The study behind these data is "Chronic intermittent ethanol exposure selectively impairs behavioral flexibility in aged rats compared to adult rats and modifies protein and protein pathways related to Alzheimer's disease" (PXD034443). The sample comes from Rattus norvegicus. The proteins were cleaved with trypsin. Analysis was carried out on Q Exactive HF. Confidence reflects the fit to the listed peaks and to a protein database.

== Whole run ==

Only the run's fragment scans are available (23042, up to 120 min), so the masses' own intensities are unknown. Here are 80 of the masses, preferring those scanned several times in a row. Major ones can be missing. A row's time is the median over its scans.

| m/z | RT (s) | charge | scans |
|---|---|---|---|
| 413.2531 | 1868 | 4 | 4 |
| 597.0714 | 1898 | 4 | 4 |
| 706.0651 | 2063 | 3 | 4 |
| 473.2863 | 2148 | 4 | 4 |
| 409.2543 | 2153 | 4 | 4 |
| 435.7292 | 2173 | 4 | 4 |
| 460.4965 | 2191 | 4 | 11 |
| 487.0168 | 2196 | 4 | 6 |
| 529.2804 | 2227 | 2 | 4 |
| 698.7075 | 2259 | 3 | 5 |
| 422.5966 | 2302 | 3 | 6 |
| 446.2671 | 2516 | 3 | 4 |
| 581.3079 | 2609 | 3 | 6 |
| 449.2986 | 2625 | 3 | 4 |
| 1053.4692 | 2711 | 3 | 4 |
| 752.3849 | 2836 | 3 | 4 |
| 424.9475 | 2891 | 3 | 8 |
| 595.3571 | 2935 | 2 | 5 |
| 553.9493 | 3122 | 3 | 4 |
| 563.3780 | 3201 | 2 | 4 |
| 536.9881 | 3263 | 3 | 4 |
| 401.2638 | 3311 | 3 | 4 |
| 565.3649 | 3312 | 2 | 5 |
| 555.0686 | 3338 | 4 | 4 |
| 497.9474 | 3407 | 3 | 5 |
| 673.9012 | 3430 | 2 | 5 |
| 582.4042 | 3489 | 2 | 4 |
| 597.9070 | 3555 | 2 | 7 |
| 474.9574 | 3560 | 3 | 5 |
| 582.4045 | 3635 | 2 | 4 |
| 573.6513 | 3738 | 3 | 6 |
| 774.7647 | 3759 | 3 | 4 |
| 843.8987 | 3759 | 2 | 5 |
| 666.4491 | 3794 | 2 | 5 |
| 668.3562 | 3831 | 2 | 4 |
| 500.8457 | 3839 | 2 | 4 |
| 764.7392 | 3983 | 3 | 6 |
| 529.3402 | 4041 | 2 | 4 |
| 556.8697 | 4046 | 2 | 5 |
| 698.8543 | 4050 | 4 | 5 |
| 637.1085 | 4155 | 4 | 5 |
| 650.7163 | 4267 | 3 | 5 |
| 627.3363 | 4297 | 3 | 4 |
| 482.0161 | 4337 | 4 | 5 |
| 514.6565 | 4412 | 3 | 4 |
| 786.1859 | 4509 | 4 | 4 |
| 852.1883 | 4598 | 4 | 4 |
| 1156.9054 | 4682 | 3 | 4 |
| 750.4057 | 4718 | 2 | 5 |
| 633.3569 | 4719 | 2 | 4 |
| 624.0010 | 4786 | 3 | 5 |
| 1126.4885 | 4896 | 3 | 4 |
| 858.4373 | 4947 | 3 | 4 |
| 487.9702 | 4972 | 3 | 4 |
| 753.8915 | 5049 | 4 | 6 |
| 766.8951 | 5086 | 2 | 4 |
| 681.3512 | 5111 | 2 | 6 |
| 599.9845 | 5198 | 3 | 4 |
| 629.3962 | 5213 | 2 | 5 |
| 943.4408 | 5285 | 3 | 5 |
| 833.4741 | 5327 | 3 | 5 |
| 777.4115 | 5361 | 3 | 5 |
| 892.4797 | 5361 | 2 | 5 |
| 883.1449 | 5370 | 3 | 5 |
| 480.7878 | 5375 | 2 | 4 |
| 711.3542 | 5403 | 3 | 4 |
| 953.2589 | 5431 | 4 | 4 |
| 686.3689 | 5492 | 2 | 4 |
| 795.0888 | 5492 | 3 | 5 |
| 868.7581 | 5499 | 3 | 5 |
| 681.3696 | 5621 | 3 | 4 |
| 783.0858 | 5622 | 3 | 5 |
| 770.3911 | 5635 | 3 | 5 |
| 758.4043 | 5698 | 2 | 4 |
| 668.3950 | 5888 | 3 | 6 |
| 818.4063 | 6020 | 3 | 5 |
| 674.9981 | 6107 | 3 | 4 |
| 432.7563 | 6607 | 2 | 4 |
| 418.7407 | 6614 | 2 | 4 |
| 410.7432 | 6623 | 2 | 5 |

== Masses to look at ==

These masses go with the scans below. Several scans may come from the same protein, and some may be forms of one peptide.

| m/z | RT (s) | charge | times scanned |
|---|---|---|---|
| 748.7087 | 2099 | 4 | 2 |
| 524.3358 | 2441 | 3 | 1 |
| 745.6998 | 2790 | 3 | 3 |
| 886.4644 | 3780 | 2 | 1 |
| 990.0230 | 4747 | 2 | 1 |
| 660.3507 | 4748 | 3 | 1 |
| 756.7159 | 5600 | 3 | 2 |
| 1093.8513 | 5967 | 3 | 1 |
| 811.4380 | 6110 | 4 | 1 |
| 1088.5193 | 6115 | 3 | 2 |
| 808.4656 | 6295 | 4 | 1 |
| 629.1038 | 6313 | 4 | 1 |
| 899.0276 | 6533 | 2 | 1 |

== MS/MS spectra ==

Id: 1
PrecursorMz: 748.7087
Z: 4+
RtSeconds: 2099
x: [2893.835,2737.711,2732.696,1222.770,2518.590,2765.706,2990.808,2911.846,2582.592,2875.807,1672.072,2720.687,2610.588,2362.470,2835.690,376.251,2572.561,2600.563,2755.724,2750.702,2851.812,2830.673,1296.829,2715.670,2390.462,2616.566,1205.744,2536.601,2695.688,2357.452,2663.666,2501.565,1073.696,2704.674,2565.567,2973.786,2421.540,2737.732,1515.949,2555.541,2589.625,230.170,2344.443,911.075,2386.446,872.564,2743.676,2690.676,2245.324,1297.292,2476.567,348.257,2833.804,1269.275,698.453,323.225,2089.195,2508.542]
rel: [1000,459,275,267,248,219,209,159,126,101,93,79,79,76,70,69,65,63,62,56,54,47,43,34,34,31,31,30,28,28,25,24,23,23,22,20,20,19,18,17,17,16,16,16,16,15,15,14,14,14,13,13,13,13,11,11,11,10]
Assignment: [TMTpro]-APPAK[TMTpro]PK[TMTpro]S[Phospho]PPRPAK[TMTpro]PR [90%]
Protein: Myelin-associated oligodendrocyte basic protein (Mobp, Q63327)
Annotated peaks:
1222.77 → y8+
2518.59 → y15-H3PO4+
1672.07 → b8-H3PO4+
376.25 → b1+
2616.57 → y15+
1205.74 → y8-NH3+
1073.70 → b5+
2421.54 → y14-H3PO4+
911.08 → y11-H3PO4++
872.56 → y5+
348.26 → a1+

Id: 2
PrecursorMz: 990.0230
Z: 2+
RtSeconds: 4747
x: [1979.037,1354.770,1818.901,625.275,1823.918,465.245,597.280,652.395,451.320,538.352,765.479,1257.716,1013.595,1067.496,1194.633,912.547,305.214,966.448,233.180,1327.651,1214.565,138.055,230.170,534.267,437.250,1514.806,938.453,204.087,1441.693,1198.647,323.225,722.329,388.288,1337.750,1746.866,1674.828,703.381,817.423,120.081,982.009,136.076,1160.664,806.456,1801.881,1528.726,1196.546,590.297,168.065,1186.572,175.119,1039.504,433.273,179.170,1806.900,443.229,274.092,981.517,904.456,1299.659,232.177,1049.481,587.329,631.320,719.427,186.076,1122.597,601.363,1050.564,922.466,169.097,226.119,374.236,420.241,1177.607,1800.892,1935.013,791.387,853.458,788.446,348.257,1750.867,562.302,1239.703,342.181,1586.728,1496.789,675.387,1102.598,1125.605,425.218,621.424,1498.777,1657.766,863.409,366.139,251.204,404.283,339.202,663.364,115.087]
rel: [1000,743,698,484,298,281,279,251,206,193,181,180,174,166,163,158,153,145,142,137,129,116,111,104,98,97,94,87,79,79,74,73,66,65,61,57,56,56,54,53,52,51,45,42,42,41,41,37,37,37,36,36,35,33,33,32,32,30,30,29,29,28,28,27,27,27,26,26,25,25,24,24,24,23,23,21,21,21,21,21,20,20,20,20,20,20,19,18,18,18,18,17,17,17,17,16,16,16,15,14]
Assignment: [TMTpro]-C[Carbamidomethyl]C[Carbamidomethyl]PPFTFLNSK[TMTpro] [99%]
Protein: Myelin-associated oligodendrocyte basic protein (Mobp, Q63327)
Annotated peaks:
1979.04 → parent+
1354.77 → y9+
625.28 → b2+
465.25 → b1+
597.28 → a2+
652.40 → y3+
451.32 → y1+
538.35 → y2+
765.48 → y4+
1257.72 → y8+
1013.60 → y6+
1067.50 → b6+
912.55 → y5+
305.21 → cleaved tag
966.45 → b5+
1327.65 → b8+
1214.57 → b7+
437.25 → a1+
1514.81 → y10+
938.45 → a5+
1441.69 → b9+
722.33 → b3+
1337.75 → y9-NH3+
703.38 → internal PPFTFL
120.08 → imm(F)
1160.66 → y7+
1528.73 → b10+
1196.55 → b7-H2O+
590.30 → internal PPFTF
1186.57 → a7+
1039.50 → a6+
443.23 → internal PPFT
981.52 → parent-NH3++
1299.66 → a8+
1049.48 → b6-H2O+
1239.70 → y8-H2O+
342.18 → internal PPF
1496.79 → y10-H2O+

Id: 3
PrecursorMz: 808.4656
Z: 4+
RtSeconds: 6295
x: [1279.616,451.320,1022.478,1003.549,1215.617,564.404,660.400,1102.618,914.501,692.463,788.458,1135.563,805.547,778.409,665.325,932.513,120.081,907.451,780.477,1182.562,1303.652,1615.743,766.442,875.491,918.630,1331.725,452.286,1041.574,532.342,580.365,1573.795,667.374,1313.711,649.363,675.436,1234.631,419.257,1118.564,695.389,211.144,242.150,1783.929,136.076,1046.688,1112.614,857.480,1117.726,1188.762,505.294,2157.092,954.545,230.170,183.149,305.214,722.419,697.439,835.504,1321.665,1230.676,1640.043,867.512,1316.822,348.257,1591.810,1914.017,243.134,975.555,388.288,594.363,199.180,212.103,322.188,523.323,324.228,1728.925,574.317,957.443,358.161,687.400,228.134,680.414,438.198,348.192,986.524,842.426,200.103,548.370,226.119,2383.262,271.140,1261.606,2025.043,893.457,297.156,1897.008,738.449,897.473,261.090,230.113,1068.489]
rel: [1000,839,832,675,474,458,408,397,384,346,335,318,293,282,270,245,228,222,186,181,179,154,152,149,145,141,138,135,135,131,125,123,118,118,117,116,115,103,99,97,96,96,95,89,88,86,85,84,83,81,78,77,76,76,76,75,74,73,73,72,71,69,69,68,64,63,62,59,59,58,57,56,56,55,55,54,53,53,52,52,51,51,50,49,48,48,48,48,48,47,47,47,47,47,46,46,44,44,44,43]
Assignment: [TMTpro]-NLQQSGAVQTMEPLIQAAQLLQLK[TMTpro] [99%]
Protein: Unconventional myosin-Vb (Myo5b, P70569)
Annotated peaks:
451.32 → y1+
1003.55 → b7+
564.40 → y2+
660.40 → b3+
1102.62 → b8+
914.50 → b6-H2O+
692.46 → y3+
788.46 → b4+
805.55 → y4+
932.51 → b6+
875.49 → b5+
918.63 → y5+
1331.73 → b10+
452.29 → internal PLIQ
532.34 → b2+
1573.80 → b12-H2O+
1313.71 → b10-H2O+
675.44 → y3-NH3+
419.26 → b1+
211.14 → internal PL
242.15 → internal LQ
1783.93 → b14-H2O+
1046.69 → y6+
857.48 → b5-H2O+
1117.73 → y7+
1188.76 → y8+
183.15 → internal PL-CO
305.21 → cleaved tag
1230.68 → b9+
1640.04 → y12+
1316.82 → y9+
1591.81 → b12+
975.56 → a7+
594.36 → internal PLIQAA
212.10 → internal QT-H2O
523.32 → internal PLIQA
324.23 → internal PLI
228.13 → internal VQ
986.52 → b7-NH3+
200.10 → internal QA
271.14 → internal QAA
1897.01 → b15-H2O+
261.09 → internal ME
230.11 → internal QT
Probable second peptide in the scan: [TMTpro]-AEC[Carbamidomethyl]LEDLVSFIIEEPPQDM[Oxidation]DEK[TMTpro] (4+, m/z 808.65): b2+ 505.29, y2+ 580.37, b3+ 665.33, y3+ 695.39, b4+ 778.41, y4+ 842.43, b5+ 907.45, b6+ 1022.48, b7+ 1135.56, y7+ 1182.56, b8+ 1234.63, y8+ 1279.62, b9+ 1321.67

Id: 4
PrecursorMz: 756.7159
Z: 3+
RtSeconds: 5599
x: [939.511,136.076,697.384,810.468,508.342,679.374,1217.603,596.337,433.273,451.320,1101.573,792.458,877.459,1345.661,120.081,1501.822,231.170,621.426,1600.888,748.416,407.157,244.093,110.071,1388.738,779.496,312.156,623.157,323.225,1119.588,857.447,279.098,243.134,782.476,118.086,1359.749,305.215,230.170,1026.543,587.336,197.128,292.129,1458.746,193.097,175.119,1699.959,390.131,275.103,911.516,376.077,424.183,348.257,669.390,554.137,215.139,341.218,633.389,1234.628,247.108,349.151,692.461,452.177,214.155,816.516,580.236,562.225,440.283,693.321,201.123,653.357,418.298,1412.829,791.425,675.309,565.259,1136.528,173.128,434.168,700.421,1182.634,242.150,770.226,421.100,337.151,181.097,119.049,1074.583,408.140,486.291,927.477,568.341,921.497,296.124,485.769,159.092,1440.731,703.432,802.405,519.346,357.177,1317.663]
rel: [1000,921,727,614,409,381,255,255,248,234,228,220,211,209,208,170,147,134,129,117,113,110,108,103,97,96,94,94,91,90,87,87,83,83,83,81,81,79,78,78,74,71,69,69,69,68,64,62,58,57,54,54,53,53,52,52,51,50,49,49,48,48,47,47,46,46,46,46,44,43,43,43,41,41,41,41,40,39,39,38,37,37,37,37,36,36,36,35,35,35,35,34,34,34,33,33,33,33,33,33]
Assignment: [TMTpro]-QYTIEYDQISGSGYQLV [99%]
Protein: Palmitoyltransferase ZDHHC17 (Zdhhc17, E9PTT0)
Annotated peaks:
939.51 → b5+
136.08 → imm(Y)
697.38 → b3+
810.47 → b4+
679.37 → b3-H2O+
1217.60 → b7+
596.34 → b2+
433.27 → b1+
792.46 → b4-H2O+
1345.66 → b8+
231.17 → y2+
407.16 → internal YDQ
244.09 → internal DQ
279.10 → internal YD
243.13 → internal IE
782.48 → a4+
118.09 → y1+
305.22 → cleaved tag
197.13 → internal TI-H2O
292.13 → internal YQ
1458.75 → b9+
390.13 → internal EYD-H2O
911.52 → a5+
669.39 → a3+
215.14 → internal TI
341.22 → y3-H2O+
349.15 → internal GYQ
214.16 → internal QI-CO
201.12 → internal IS
173.13 → internal IS-CO
242.15 → internal QI
408.14 → internal EYD
568.34 → a2+
921.50 → b5-H2O+
1440.73 → b9-H2O+
357.18 → internal DQI
1317.66 → a8+

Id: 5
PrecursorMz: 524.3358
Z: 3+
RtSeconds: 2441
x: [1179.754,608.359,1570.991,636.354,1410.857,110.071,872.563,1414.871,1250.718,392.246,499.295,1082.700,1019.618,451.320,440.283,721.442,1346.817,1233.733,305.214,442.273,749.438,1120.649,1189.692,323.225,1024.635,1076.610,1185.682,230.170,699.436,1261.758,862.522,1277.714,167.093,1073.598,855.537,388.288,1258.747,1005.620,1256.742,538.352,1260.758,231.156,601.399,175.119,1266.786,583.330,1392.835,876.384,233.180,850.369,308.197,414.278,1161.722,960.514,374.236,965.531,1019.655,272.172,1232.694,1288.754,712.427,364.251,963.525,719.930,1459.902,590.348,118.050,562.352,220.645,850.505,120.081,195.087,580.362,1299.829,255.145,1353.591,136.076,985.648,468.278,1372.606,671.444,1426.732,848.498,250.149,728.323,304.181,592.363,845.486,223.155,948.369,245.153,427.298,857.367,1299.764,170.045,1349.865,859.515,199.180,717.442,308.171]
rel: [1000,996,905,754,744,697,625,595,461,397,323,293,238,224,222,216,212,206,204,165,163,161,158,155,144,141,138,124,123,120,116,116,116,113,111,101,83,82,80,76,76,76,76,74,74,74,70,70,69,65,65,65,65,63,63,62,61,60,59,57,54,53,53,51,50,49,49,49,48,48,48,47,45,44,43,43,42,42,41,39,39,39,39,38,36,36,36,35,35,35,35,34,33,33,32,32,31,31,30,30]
Assignment: [TMTpro]-SPPIPAK[TMTpro]PR [99%]
Protein: Myelin-associated oligodendrocyte basic protein (Mobp, Q63327)
Annotated peaks:
1179.75 → y8+
1570.99 → parent+
872.56 → y5+
392.25 → b1+
1082.70 → y7+
305.21 → cleaved tag
699.44 → b4+
855.54 → y5-NH3+
175.12 → y1+
272.17 → y2+
364.25 → a1+
1299.83 → b7+
255.15 → y2-NH3+
985.65 → y6+
671.44 → a4+

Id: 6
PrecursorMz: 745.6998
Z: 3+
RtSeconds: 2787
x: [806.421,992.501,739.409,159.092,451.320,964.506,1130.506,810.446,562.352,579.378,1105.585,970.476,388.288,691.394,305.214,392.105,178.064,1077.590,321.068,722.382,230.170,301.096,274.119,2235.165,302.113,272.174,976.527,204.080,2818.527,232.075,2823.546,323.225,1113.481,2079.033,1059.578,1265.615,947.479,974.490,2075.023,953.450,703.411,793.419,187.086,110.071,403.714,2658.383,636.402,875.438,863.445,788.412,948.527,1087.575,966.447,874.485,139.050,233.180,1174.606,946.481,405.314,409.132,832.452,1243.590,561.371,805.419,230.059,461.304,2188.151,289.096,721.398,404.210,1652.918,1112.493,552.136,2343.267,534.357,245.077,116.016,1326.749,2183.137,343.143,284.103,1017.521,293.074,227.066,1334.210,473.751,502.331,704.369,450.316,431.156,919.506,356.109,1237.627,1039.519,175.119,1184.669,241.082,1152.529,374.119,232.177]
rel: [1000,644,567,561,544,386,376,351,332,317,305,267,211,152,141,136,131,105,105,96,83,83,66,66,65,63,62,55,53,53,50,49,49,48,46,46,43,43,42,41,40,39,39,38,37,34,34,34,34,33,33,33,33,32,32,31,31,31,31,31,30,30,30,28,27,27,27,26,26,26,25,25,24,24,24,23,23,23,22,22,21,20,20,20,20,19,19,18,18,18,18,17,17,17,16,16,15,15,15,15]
Assignment: K[TMTpro]EEDWIC[Carbamidomethyl]C[Carbamidomethyl]AC[Carbamidomethyl]QK[TMTpro] [95%]
Protein: Myelin-associated oligodendrocyte basic protein (Mobp, Q63327)
Annotated peaks:
806.42 → b4+
992.50 → b5+
739.41 → y3+
159.09 → imm(W)
451.32 → y1+
964.51 → a5+
1130.51 → y6+
810.45 → y4+
562.35 → b2+
579.38 → y2+
1105.59 → b6+
970.48 → y5+
691.39 → b3+
305.21 → cleaved tag
392.11 → internal C[Carbamidomethyl]C[Carbamidomethyl]A
1077.59 → a6+
321.07 → internal C[Carbamidomethyl]C[Carbamidomethyl]
722.38 → y3-NH3+
274.12 → internal IC[Carbamidomethyl]
302.11 → internal DW
204.08 → internal C[Carbamidomethyl]A-CO
232.08 → internal C[Carbamidomethyl]A
1113.48 → y6-NH3+
1265.62 → b7+
974.49 → b5-H2O+
953.45 → y5-NH3+
793.42 → y4-NH3+
403.71 → b4++
788.41 → b4-H2O+
1087.58 → b6-H2O+
405.31 → a1+
1243.59 → y7+
561.37 → y2-H2O+
289.10 → internal C[Carbamidomethyl]Q
721.40 → y3-H2O+
552.14 → internal C[Carbamidomethyl]C[Carbamidomethyl]AC[Carbamidomethyl]
534.36 → a2+
245.08 → internal ED
293.07 → internal C[Carbamidomethyl]C[Carbamidomethyl]-CO
227.07 → internal ED-H2O
431.16 → internal EDW
356.11 → internal EED-H2O
1237.63 → a7+
374.12 → internal EED

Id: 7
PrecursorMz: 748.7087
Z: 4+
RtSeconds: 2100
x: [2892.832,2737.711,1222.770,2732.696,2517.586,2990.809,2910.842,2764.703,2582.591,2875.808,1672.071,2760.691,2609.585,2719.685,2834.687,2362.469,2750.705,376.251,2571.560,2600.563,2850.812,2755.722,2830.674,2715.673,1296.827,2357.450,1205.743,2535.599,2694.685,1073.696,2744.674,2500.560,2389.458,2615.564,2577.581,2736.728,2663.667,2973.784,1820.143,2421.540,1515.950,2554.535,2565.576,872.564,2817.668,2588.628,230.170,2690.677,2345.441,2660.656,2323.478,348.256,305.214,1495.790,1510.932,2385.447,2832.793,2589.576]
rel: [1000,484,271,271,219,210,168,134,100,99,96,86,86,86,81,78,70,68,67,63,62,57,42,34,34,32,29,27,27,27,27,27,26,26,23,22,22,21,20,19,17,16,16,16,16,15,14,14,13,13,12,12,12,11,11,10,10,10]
Same precursor as scan 1 and at about the same time. Recurring here: scan 1's b1+, b5+, y5+ and y8+.
Assignment: [TMTpro]-APPAK[TMTpro]PK[TMTpro]S[Phospho]PPRPAK[TMTpro]PR [90%]
Protein: Myelin-associated oligodendrocyte basic protein (Mobp, Q63327)
Annotated peaks:
1222.77 → y8+
1672.07 → b8-H3PO4+
376.25 → b1+
1205.74 → y8-NH3+
1073.70 → b5+
2421.54 → y14-H3PO4+
872.56 → y5+
348.26 → a1+
305.21 → cleaved tag

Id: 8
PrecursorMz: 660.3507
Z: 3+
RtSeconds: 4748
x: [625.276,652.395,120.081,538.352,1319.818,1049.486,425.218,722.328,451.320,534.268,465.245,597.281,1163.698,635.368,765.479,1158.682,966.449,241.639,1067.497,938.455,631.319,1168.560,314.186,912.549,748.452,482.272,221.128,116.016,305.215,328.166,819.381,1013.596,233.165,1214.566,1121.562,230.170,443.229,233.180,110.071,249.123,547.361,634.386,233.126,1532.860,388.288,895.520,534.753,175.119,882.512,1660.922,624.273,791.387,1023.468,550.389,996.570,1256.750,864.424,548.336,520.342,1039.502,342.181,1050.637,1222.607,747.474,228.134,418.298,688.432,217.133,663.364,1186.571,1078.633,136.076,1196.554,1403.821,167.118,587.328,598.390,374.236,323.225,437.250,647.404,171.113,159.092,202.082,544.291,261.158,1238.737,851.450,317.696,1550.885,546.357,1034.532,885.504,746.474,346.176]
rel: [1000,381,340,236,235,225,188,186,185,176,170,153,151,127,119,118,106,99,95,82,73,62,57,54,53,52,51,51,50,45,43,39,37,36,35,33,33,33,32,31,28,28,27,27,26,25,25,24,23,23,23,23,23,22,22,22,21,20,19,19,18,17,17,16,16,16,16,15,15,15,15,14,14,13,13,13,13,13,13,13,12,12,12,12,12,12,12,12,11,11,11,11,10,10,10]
The same neutral mass as scan 2, in a different charge state and at about the same time. The peaks in common include scan 2's b6+, b7+, y1+, y2+, y3+, y4+, y5+ and y6+.
Assignment: [TMTpro]-C[Carbamidomethyl]C[Carbamidomethyl]PPFTFLNSK[TMTpro] [99%]
Protein: Myelin-associated oligodendrocyte basic protein (Mobp, Q63327)
Annotated peaks:
625.28 → b2+
652.40 → y3+
120.08 → imm(F)
538.35 → y2+
1049.49 → b6-H2O+
722.33 → b3+
451.32 → y1+
465.25 → b1+
597.28 → a2+
635.37 → y3-NH3+
765.48 → y4+
966.45 → b5+
1067.50 → b6+
938.46 → a5+
912.55 → y5+
748.45 → y4-NH3+
221.13 → internal FT-CO
305.22 → cleaved tag
328.17 → internal PFT-H2O
819.38 → b4+
1013.60 → y6+
233.17 → internal FL-CO
1214.57 → b7+
443.23 → internal PPFT
249.12 → internal FT
634.39 → y3-H2O+
895.52 → y5-NH3+
791.39 → a4+
996.57 → y6-NH3+
520.34 → y2-H2O+
1039.50 → a6+
342.18 → internal PPF
747.47 → y4-H2O+
228.13 → internal LN
1186.57 → a7+
1196.55 → b7-H2O+
374.24 → y4-H2O++
437.25 → a1+
202.08 → internal NS
261.16 → internal FL
317.70 → y3-H2O++
346.18 → internal PFT

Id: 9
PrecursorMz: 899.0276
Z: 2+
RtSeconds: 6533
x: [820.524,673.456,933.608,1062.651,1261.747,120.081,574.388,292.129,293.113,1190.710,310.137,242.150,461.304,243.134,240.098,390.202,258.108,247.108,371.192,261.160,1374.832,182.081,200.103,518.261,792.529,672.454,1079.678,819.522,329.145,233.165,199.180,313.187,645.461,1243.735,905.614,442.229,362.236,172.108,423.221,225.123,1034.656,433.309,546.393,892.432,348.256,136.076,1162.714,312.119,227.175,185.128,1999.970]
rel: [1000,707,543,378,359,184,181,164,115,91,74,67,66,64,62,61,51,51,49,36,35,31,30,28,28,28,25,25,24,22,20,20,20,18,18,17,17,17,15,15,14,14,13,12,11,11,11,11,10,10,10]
Assignment: [TMTpro]-GVLVFLEQALIQY [99%]
Protein: Serine--tRNA ligase, cytoplasmic (Sars1, Q6P799)
Annotated peaks:
820.52 → b5+
673.46 → b4+
933.61 → b6+
1062.65 → b7+
1261.75 → b9+
120.08 → imm(F)
574.39 → b3+
292.13 → y2-H2O+
293.11 → y2-NH3+
1190.71 → b8+
310.14 → y2+
242.15 → internal IQ
461.30 → b2+
243.13 → internal LE
240.10 → internal EQ-H2O
390.20 → internal FLE
258.11 → internal EQ
371.19 → internal LEQ
261.16 → internal FL
1374.83 → b10+
182.08 → y1+
200.10 → internal QA
518.26 → internal FLEQ
792.53 → a5+
329.15 → internal EQA
233.17 → internal FL-CO
199.18 → internal LI-CO
313.19 → internal QAL
645.46 → a4+
1243.74 → b9-H2O+
905.61 → a6+
442.23 → internal LEQA
362.24 → b1+
172.11 → internal QA-CO
423.22 → y3+
225.12 → internal LE-H2O
1034.66 → a7+
433.31 → a2+
546.39 → a3+
136.08 → imm(Y)
1162.71 → a8+
227.18 → internal LI
185.13 → internal AL

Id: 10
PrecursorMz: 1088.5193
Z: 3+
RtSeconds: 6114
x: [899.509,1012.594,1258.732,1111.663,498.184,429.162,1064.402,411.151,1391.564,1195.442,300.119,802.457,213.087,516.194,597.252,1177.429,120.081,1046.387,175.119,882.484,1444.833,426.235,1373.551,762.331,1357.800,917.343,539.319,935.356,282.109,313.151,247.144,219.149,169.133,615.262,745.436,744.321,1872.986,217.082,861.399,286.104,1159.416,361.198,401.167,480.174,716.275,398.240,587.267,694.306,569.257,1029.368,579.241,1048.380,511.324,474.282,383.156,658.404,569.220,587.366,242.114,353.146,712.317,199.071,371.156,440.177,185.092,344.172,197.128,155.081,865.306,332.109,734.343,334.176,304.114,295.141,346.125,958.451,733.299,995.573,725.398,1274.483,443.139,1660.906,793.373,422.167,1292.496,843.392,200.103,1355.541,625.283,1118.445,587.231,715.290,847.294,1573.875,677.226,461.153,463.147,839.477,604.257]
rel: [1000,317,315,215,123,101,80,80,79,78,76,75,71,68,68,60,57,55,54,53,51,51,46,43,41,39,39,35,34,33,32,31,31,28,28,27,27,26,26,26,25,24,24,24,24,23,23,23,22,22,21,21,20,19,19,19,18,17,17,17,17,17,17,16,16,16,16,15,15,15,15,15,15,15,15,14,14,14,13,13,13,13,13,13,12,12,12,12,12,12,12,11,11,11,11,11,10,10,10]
Assignment: QASTSEESDEMPVPDSESVFVIPGSALLWR [99%]
Protein: Oxysterol-binding protein-related protein 1 (Osbpl1a, Q8K4M9)
Annotated peaks:
899.51 → y8+
1012.59 → y9+
1258.73 → y11+
1111.66 → y10+
429.16 → internal PDSE
1064.40 → b10+
1391.56 → b13+
1195.44 → b11+
300.12 → internal PDS
802.46 → y7+
213.09 → internal PD
516.19 → internal PDSES
1177.43 → b11-H2O+
120.08 → imm(F)
1046.39 → b10-H2O+
175.12 → y1+
882.48 → y8-NH3+
1444.83 → y13+
426.24 → internal PGSAL
1373.55 → b13-H2O+
1357.80 → y12+
917.34 → b9-H2O+
539.32 → internal PGSALL
935.36 → b9+
282.11 → internal PDS-H2O
313.15 → internal PGSA
247.14 → internal VF
219.15 → internal VF-CO
169.13 → internal PV-CO
615.26 → internal PDSESV
745.44 → y6+
1872.99 → y17+
217.08 → internal SE
286.10 → internal SES-H2O
361.20 → y2+
716.28 → b7-NH3+
474.28 → y3+
658.40 → y5+
587.37 → y4+
242.11 → internal PGS
199.07 → internal SE-H2O
371.16 → b4-NH3+
185.09 → internal PD-CO
344.17 → y2-NH3+
197.13 → internal PV
155.08 → internal PG
332.11 → internal ESD
334.18 → internal SVF
304.11 → internal SES
346.13 → internal SEE
733.30 → b7+
995.57 → y9-NH3+
1274.48 → b12-H2O+
1660.91 → y15+
1292.50 → b12+
200.10 → b2+
625.28 → internal PVPDSE
587.23 → b6-NH3+
715.29 → b7-H2O+
1573.88 → y14+
461.15 → internal EESD
463.15 → internal SDEM
604.26 → b6+

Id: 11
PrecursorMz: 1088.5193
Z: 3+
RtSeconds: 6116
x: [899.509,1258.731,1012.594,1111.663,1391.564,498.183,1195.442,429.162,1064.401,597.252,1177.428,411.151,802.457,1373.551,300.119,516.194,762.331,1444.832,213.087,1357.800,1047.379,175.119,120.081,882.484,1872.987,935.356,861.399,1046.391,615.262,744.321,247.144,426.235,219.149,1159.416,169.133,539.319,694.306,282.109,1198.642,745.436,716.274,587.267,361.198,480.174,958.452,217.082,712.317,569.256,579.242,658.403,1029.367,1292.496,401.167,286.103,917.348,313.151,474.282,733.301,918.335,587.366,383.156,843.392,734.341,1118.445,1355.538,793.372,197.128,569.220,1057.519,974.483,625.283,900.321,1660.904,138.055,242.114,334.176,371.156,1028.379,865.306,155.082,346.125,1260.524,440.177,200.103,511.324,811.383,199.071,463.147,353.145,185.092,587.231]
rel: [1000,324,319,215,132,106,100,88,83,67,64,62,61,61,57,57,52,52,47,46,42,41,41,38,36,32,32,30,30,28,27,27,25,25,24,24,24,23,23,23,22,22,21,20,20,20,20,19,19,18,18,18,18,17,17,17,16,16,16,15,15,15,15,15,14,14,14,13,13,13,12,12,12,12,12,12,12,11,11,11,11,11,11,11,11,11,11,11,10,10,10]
The same precursor as scan 10 and at about the same time. Shared peaks include that scan's y8+, y9+, y10+, y11+, y12+, y13+, y15+ and y17+.
Assignment: QASTSEESDEMPVPDSESVFVIPGSALLWR [99%]
Protein: Oxysterol-binding protein-related protein 1 (Osbpl1a, Q8K4M9)
Annotated peaks:
899.51 → y8+
1258.73 → y11+
1012.59 → y9+
1111.66 → y10+
1391.56 → b13+
1195.44 → b11+
429.16 → internal PDSE
1064.40 → b10+
1177.43 → b11-H2O+
802.46 → y7+
1373.55 → b13-H2O+
300.12 → internal PDS
516.19 → internal PDSES
1444.83 → y13+
213.09 → internal PD
1357.80 → y12+
1047.38 → b10-NH3+
175.12 → y1+
120.08 → imm(F)
882.48 → y8-NH3+
1872.99 → y17+
935.36 → b9+
1046.39 → b10-H2O+
615.26 → internal PDSESV
247.14 → internal VF
426.24 → internal PGSAL
219.15 → internal VF-CO
169.13 → internal PV-CO
539.32 → internal PGSALL
282.11 → internal PDS-H2O
745.44 → y6+
716.27 → b7-NH3+
361.20 → y2+
217.08 → internal SE
658.40 → y5+
1292.50 → b12+
917.35 → b9-H2O+
313.15 → internal PGSA
474.28 → y3+
733.30 → b7+
918.34 → b9-NH3+
587.37 → y4+
197.13 → internal PV
625.28 → internal PVPDSE
1660.90 → y15+
242.11 → internal PGS
334.18 → internal SVF
371.16 → b4-NH3+
155.08 → internal PG
346.13 → internal SEE
200.10 → b2+
199.07 → internal SE-H2O
463.15 → internal SDEM
185.09 → internal PD-CO
587.23 → b6-NH3+

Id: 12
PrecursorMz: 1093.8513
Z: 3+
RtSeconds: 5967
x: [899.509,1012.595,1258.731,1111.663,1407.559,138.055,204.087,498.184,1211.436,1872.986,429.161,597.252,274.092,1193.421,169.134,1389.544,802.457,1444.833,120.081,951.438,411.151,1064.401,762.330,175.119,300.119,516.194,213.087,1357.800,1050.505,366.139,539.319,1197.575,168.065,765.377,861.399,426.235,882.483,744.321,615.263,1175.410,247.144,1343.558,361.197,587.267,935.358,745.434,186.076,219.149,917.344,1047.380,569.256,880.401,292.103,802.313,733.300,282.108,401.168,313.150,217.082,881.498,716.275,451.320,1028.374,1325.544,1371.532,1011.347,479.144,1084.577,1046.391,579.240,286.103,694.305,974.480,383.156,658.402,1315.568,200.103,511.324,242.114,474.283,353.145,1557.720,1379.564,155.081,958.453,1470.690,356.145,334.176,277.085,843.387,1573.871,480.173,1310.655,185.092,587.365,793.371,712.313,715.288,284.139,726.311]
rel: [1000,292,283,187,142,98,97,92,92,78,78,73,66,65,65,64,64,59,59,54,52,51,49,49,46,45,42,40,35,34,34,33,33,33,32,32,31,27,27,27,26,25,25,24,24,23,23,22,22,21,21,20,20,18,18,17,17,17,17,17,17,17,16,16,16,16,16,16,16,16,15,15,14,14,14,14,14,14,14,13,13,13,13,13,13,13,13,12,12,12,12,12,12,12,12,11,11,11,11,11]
Relative to scan 10, the neutral mass is about 16.00 Da heavier. The peaks in common include that scan's y8+, y9+, y10+, y11+, y12+, y13+, y14+ and y17+. Shifted by that mass: scan 10's b11+ to 1211.44, b13+ to 1407.56.
Assignment: QASTSEESDEM[Oxidation]PVPDSESVFVIPGSALLWR [99%]
Protein: Oxysterol-binding protein-related protein 1 (Osbpl1a, Q8K4M9)
Annotated peaks:
899.51 → y8+
1012.60 → y9+
1258.73 → y11+
1111.66 → y10+
1407.56 → b13+
1211.44 → b11+
1872.99 → y17+
429.16 → internal PDSE
1193.42 → b11-H2O+
1389.54 → b13-H2O+
802.46 → y7+
1444.83 → y13+
120.08 → imm(F)
1064.40 → b10+
175.12 → y1+
300.12 → internal PDS
516.19 → internal PDSES
213.09 → internal PD
1357.80 → y12+
539.32 → internal PGSALL
426.24 → internal PGSAL
882.48 → y8-NH3+
615.26 → internal PDSESV
247.14 → internal VF
1343.56 → b13-CH4SO+
361.20 → y2+
935.36 → b9+
745.43 → y6+
219.15 → internal VF-CO
917.34 → b9-H2O+
1047.38 → b10-NH3+
802.31 → b8-H2O+
733.30 → b7+
282.11 → internal PDS-H2O
313.15 → internal PGSA
217.08 → internal SE
881.50 → y8-H2O+
716.28 → b7-NH3+
479.14 → internal SDEM[Oxidation]
1046.39 → b10-H2O+
658.40 → y5+
200.10 → b2+
242.11 → internal PGS
474.28 → y3+
1379.56 → a13+
155.08 → internal PG
334.18 → internal SVF
277.09 → internal EM[Oxidation]
1573.87 → y14+
185.09 → internal PD-CO
587.37 → y4+
715.29 → b7-H2O+

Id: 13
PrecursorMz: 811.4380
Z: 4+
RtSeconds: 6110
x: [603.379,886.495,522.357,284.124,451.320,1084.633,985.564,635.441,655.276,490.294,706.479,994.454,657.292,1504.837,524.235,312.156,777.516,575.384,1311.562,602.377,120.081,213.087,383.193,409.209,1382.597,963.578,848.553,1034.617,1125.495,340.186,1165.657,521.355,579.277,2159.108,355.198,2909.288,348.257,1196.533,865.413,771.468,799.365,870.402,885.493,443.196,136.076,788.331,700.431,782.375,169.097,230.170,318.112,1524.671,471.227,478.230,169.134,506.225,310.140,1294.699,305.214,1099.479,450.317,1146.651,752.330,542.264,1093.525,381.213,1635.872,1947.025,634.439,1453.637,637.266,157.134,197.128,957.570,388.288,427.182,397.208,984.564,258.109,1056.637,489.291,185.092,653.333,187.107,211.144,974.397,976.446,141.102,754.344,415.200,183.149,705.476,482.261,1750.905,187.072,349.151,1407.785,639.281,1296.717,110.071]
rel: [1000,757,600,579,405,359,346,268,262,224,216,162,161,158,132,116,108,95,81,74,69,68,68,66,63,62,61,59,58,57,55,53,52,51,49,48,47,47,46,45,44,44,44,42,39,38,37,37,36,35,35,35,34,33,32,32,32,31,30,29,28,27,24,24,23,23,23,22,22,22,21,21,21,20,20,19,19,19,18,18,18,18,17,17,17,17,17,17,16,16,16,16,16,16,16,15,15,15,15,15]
Assignment: [TMTpro]-GQIPADVVPDPVDMPLEMADAAAIAK[TMTpro] [99%]
Protein: CAP-Gly domain-containing linker protein 4 (Clip4, Q66HD5)
Annotated peaks:
603.38 → b3+
886.50 → b6+
522.36 → y2+
284.12 → internal PAD
451.32 → y1+
1084.63 → b8+
985.56 → b7+
635.44 → y3+
655.28 → internal PDPVDM
490.29 → b2+
706.48 → y4+
657.29 → internal PLEMAD
1504.84 → y12+
524.24 → internal PDPVD
312.16 → internal VPD
777.52 → y5+
575.38 → a3+
213.09 → internal PD
383.19 → internal PADV
409.21 → internal VPDP
963.58 → y7+
848.55 → y6+
1034.62 → y8+
340.19 → internal PLE
1165.66 → y9+
2159.11 → y18+
771.47 → b5+
443.20 → internal PVDM
700.43 → b4+
169.10 → internal PA
318.11 → internal MAD
471.23 → internal MPLE
169.13 → internal VP-CO
310.14 → internal PDP
1294.70 → y10+
305.21 → cleaved tag
542.26 → internal PLEMA
1635.87 → y13+
1947.03 → y16+
197.13 → internal VP
957.57 → a7+
427.18 → internal DPVD
397.21 → internal IPAD
258.11 → internal ADA
1056.64 → a8+
185.09 → internal PD-CO
653.33 → internal PVDMPL
211.14 → internal IP
141.10 → internal PA-CO
183.15 → internal IP-CO
482.26 → internal PADVV
1750.91 → y14+
187.07 → internal AD
1407.79 → y11+
1296.72 → b10+

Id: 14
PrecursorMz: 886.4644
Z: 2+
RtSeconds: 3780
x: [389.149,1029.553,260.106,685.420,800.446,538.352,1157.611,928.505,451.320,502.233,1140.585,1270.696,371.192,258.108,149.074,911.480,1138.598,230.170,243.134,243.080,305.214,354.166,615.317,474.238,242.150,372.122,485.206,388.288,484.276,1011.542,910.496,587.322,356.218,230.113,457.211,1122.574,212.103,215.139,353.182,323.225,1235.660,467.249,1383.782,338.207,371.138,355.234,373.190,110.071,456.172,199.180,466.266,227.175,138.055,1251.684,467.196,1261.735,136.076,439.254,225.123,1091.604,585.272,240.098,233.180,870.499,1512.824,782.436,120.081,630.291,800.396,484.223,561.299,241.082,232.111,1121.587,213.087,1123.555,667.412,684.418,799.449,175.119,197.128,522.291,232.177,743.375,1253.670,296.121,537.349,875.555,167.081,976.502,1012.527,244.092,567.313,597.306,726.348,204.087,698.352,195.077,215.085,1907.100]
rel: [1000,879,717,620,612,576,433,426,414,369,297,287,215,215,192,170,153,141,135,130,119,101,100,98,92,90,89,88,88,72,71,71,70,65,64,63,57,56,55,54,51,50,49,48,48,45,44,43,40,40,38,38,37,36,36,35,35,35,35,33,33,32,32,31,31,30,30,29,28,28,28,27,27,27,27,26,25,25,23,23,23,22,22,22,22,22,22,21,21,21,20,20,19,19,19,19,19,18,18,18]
Assignment: MQELLQTQDFSK[TMTpro] [99%]
Protein: EH domain-containing protein 1 (Ehd1, Q641Z6)
Annotated peaks:
389.15 → b3+
1029.55 → y6+
260.11 → b2+
685.42 → y3+
800.45 → y4+
538.35 → y2+
1157.61 → y7+
928.51 → y5+
451.32 → y1+
502.23 → b4+
1140.59 → y7-NH3+
1270.70 → y8+
371.19 → internal QEL
258.11 → internal QE
911.48 → y5-NH3+
243.13 → internal EL
243.08 → b2-NH3+
305.21 → cleaved tag
615.32 → b5+
474.24 → a4+
242.15 → internal LQ
372.12 → b3-NH3+
485.21 → b4-NH3+
484.28 → internal QELL
1011.54 → y6-H2O+
910.50 → y5-H2O+
587.32 → a5+
356.22 → internal ELL
230.11 → internal QT
212.10 → internal QT-H2O
215.14 → internal EL-CO
353.18 → internal QEL-H2O
1383.78 → y9+
338.21 → internal ELL-H2O
371.14 → b3-H2O+
355.23 → internal LLQ
199.18 → internal LL-CO
227.18 → internal LL
225.12 → internal EL-H2O
240.10 → internal QE-H2O
1512.82 → y10+
782.44 → y4-H2O+
120.08 → imm(F)
484.22 → b4-H2O+
232.11 → a2+
667.41 → y3-H2O+
743.38 → b6+
1253.67 → y8-NH3+
1012.53 → y6-NH3+
244.09 → internal QD
597.31 → b5-H2O+
726.35 → b6-NH3+

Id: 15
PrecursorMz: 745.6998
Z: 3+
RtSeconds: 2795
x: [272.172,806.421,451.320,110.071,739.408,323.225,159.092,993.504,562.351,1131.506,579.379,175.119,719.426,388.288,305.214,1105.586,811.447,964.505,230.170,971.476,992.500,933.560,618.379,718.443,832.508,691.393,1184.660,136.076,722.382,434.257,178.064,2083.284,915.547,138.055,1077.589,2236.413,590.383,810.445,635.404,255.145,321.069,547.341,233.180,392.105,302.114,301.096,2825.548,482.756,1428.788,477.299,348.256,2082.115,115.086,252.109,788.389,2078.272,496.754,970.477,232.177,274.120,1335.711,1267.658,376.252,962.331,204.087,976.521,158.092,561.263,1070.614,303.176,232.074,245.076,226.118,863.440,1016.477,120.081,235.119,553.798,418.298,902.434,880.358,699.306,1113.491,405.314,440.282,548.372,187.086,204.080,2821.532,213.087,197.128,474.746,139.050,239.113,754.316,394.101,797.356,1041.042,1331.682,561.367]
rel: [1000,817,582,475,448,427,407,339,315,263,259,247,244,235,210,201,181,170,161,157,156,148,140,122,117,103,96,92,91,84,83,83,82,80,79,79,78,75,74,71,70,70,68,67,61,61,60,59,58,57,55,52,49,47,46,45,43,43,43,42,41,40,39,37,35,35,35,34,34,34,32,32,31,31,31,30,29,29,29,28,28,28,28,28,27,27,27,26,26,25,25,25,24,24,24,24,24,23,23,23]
Same precursor as scan 6 and at about the same time. Recurring here: scan 6's b4+, b5+, b6+, y1+, y2+, y3+, y4+ and y5+.
Assignment: K[TMTpro]EEDWIC[Carbamidomethyl]C[Carbamidomethyl]AC[Carbamidomethyl]QK[TMTpro] [98%]
Protein: Myelin-associated oligodendrocyte basic protein (Mobp, Q63327)
Annotated peaks:
806.42 → b4+
451.32 → y1+
739.41 → y3+
159.09 → imm(W)
562.35 → b2+
579.38 → y2+
305.21 → cleaved tag
1105.59 → b6+
964.51 → a5+
992.50 → b5+
691.39 → b3+
722.38 → y3-NH3+
1077.59 → a6+
810.45 → y4+
392.11 → internal C[Carbamidomethyl]C[Carbamidomethyl]A
496.75 → b5++
970.48 → y5+
405.31 → a1+
561.37 → y2-H2O+

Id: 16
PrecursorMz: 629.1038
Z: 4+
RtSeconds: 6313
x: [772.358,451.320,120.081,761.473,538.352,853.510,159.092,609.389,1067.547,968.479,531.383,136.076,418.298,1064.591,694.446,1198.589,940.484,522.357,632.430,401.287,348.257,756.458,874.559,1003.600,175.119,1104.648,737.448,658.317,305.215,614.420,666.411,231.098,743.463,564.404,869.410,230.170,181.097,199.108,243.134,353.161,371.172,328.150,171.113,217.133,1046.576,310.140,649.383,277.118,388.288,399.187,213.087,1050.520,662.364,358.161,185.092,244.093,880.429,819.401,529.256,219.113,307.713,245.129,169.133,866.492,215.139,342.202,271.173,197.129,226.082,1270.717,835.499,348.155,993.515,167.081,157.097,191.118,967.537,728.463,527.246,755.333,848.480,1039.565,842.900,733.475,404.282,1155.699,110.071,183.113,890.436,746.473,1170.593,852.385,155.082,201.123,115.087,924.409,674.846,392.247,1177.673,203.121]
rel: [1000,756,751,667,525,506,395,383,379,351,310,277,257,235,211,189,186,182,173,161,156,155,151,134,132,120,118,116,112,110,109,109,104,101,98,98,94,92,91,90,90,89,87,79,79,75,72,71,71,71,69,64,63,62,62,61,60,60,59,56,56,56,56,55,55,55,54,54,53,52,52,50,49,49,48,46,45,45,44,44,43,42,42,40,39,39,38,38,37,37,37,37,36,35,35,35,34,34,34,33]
Assignment: [TMTpro]-LLTELETPSWWPFSAK[TMTpro] [99%]
Protein: Synaptosomal-associated protein 47 (Snap47, Q6P6S0)
Annotated peaks:
451.32 → y1+
120.08 → imm(F)
761.47 → b4+
853.51 → y5+
159.09 → imm(W)
609.39 → y3+
531.38 → b2+
418.30 → b1+
522.36 → y2+
632.43 → b3+
756.46 → y4+
874.56 → b5+
1003.60 → b6+
1104.65 → b7+
305.22 → cleaved tag
614.42 → b3-H2O+
743.46 → b4-H2O+
353.16 → internal PSW-H2O
371.17 → internal PSW
328.15 → internal ETP
310.14 → internal ETP-H2O
1270.72 → b9-H2O+
835.50 → y5-H2O+
733.48 → a4+

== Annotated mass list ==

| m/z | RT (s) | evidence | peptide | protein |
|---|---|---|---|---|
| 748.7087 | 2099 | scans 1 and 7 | [TMTpro]-APPAK[TMTpro]PK[TMTpro]S[Phospho]PPRPAK[TMTpro]PR | Mobp |
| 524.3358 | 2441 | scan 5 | [TMTpro]-SPPIPAK[TMTpro]PR | Mobp |
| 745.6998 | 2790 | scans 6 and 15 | K[TMTpro]EEDWIC[Carbamidomethyl]C[Carbamidomethyl]AC[Carbamidomethyl]QK[TMTpro] | Mobp |
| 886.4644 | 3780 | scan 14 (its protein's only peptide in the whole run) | MQELLQTQDFSK[TMTpro] | Ehd1 (rests on one peptide) |
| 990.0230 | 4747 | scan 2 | [TMTpro]-C[Carbamidomethyl]C[Carbamidomethyl]PPFTFLNSK[TMTpro] | Mobp |
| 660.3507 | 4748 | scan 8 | [TMTpro]-C[Carbamidomethyl]C[Carbamidomethyl]PPFTFLNSK[TMTpro] | Mobp |
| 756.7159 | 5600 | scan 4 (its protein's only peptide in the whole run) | [TMTpro]-QYTIEYDQISGSGYQLV | Zdhhc17 (rests on one peptide) |
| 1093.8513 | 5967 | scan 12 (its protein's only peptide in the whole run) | QASTSEESDEM[Oxidation]PVPDSESVFVIPGSALLWR | Osbpl1a (rests on one peptide) |
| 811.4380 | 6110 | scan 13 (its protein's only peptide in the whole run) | [TMTpro]-GQIPADVVPDPVDMPLEMADAAAIAK[TMTpro] | Clip4 (rests on one peptide) |
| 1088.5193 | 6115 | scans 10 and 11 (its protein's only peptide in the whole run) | QASTSEESDEMPVPDSESVFVIPGSALLWR | Osbpl1a (rests on one peptide) |
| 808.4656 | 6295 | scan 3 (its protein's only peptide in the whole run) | [TMTpro]-NLQQSGAVQTMEPLIQAAQLLQLK[TMTpro] | Myo5b (rests on one peptide) |
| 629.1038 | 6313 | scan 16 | [TMTpro]-LLTELETPSWWPFSAK[TMTpro] | Snap47 |
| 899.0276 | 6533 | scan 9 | [TMTpro]-GVLVFLEQALIQY | Sars1 |

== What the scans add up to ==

- Scans 1, 2, 5, 6, 7, 8 and 15: 4 peptides of Myelin-associated oligodendrocyte basic protein (Mobp, Q63327). These scans cover residues 26-36, 56-67 and 91-115 of its 170 residues.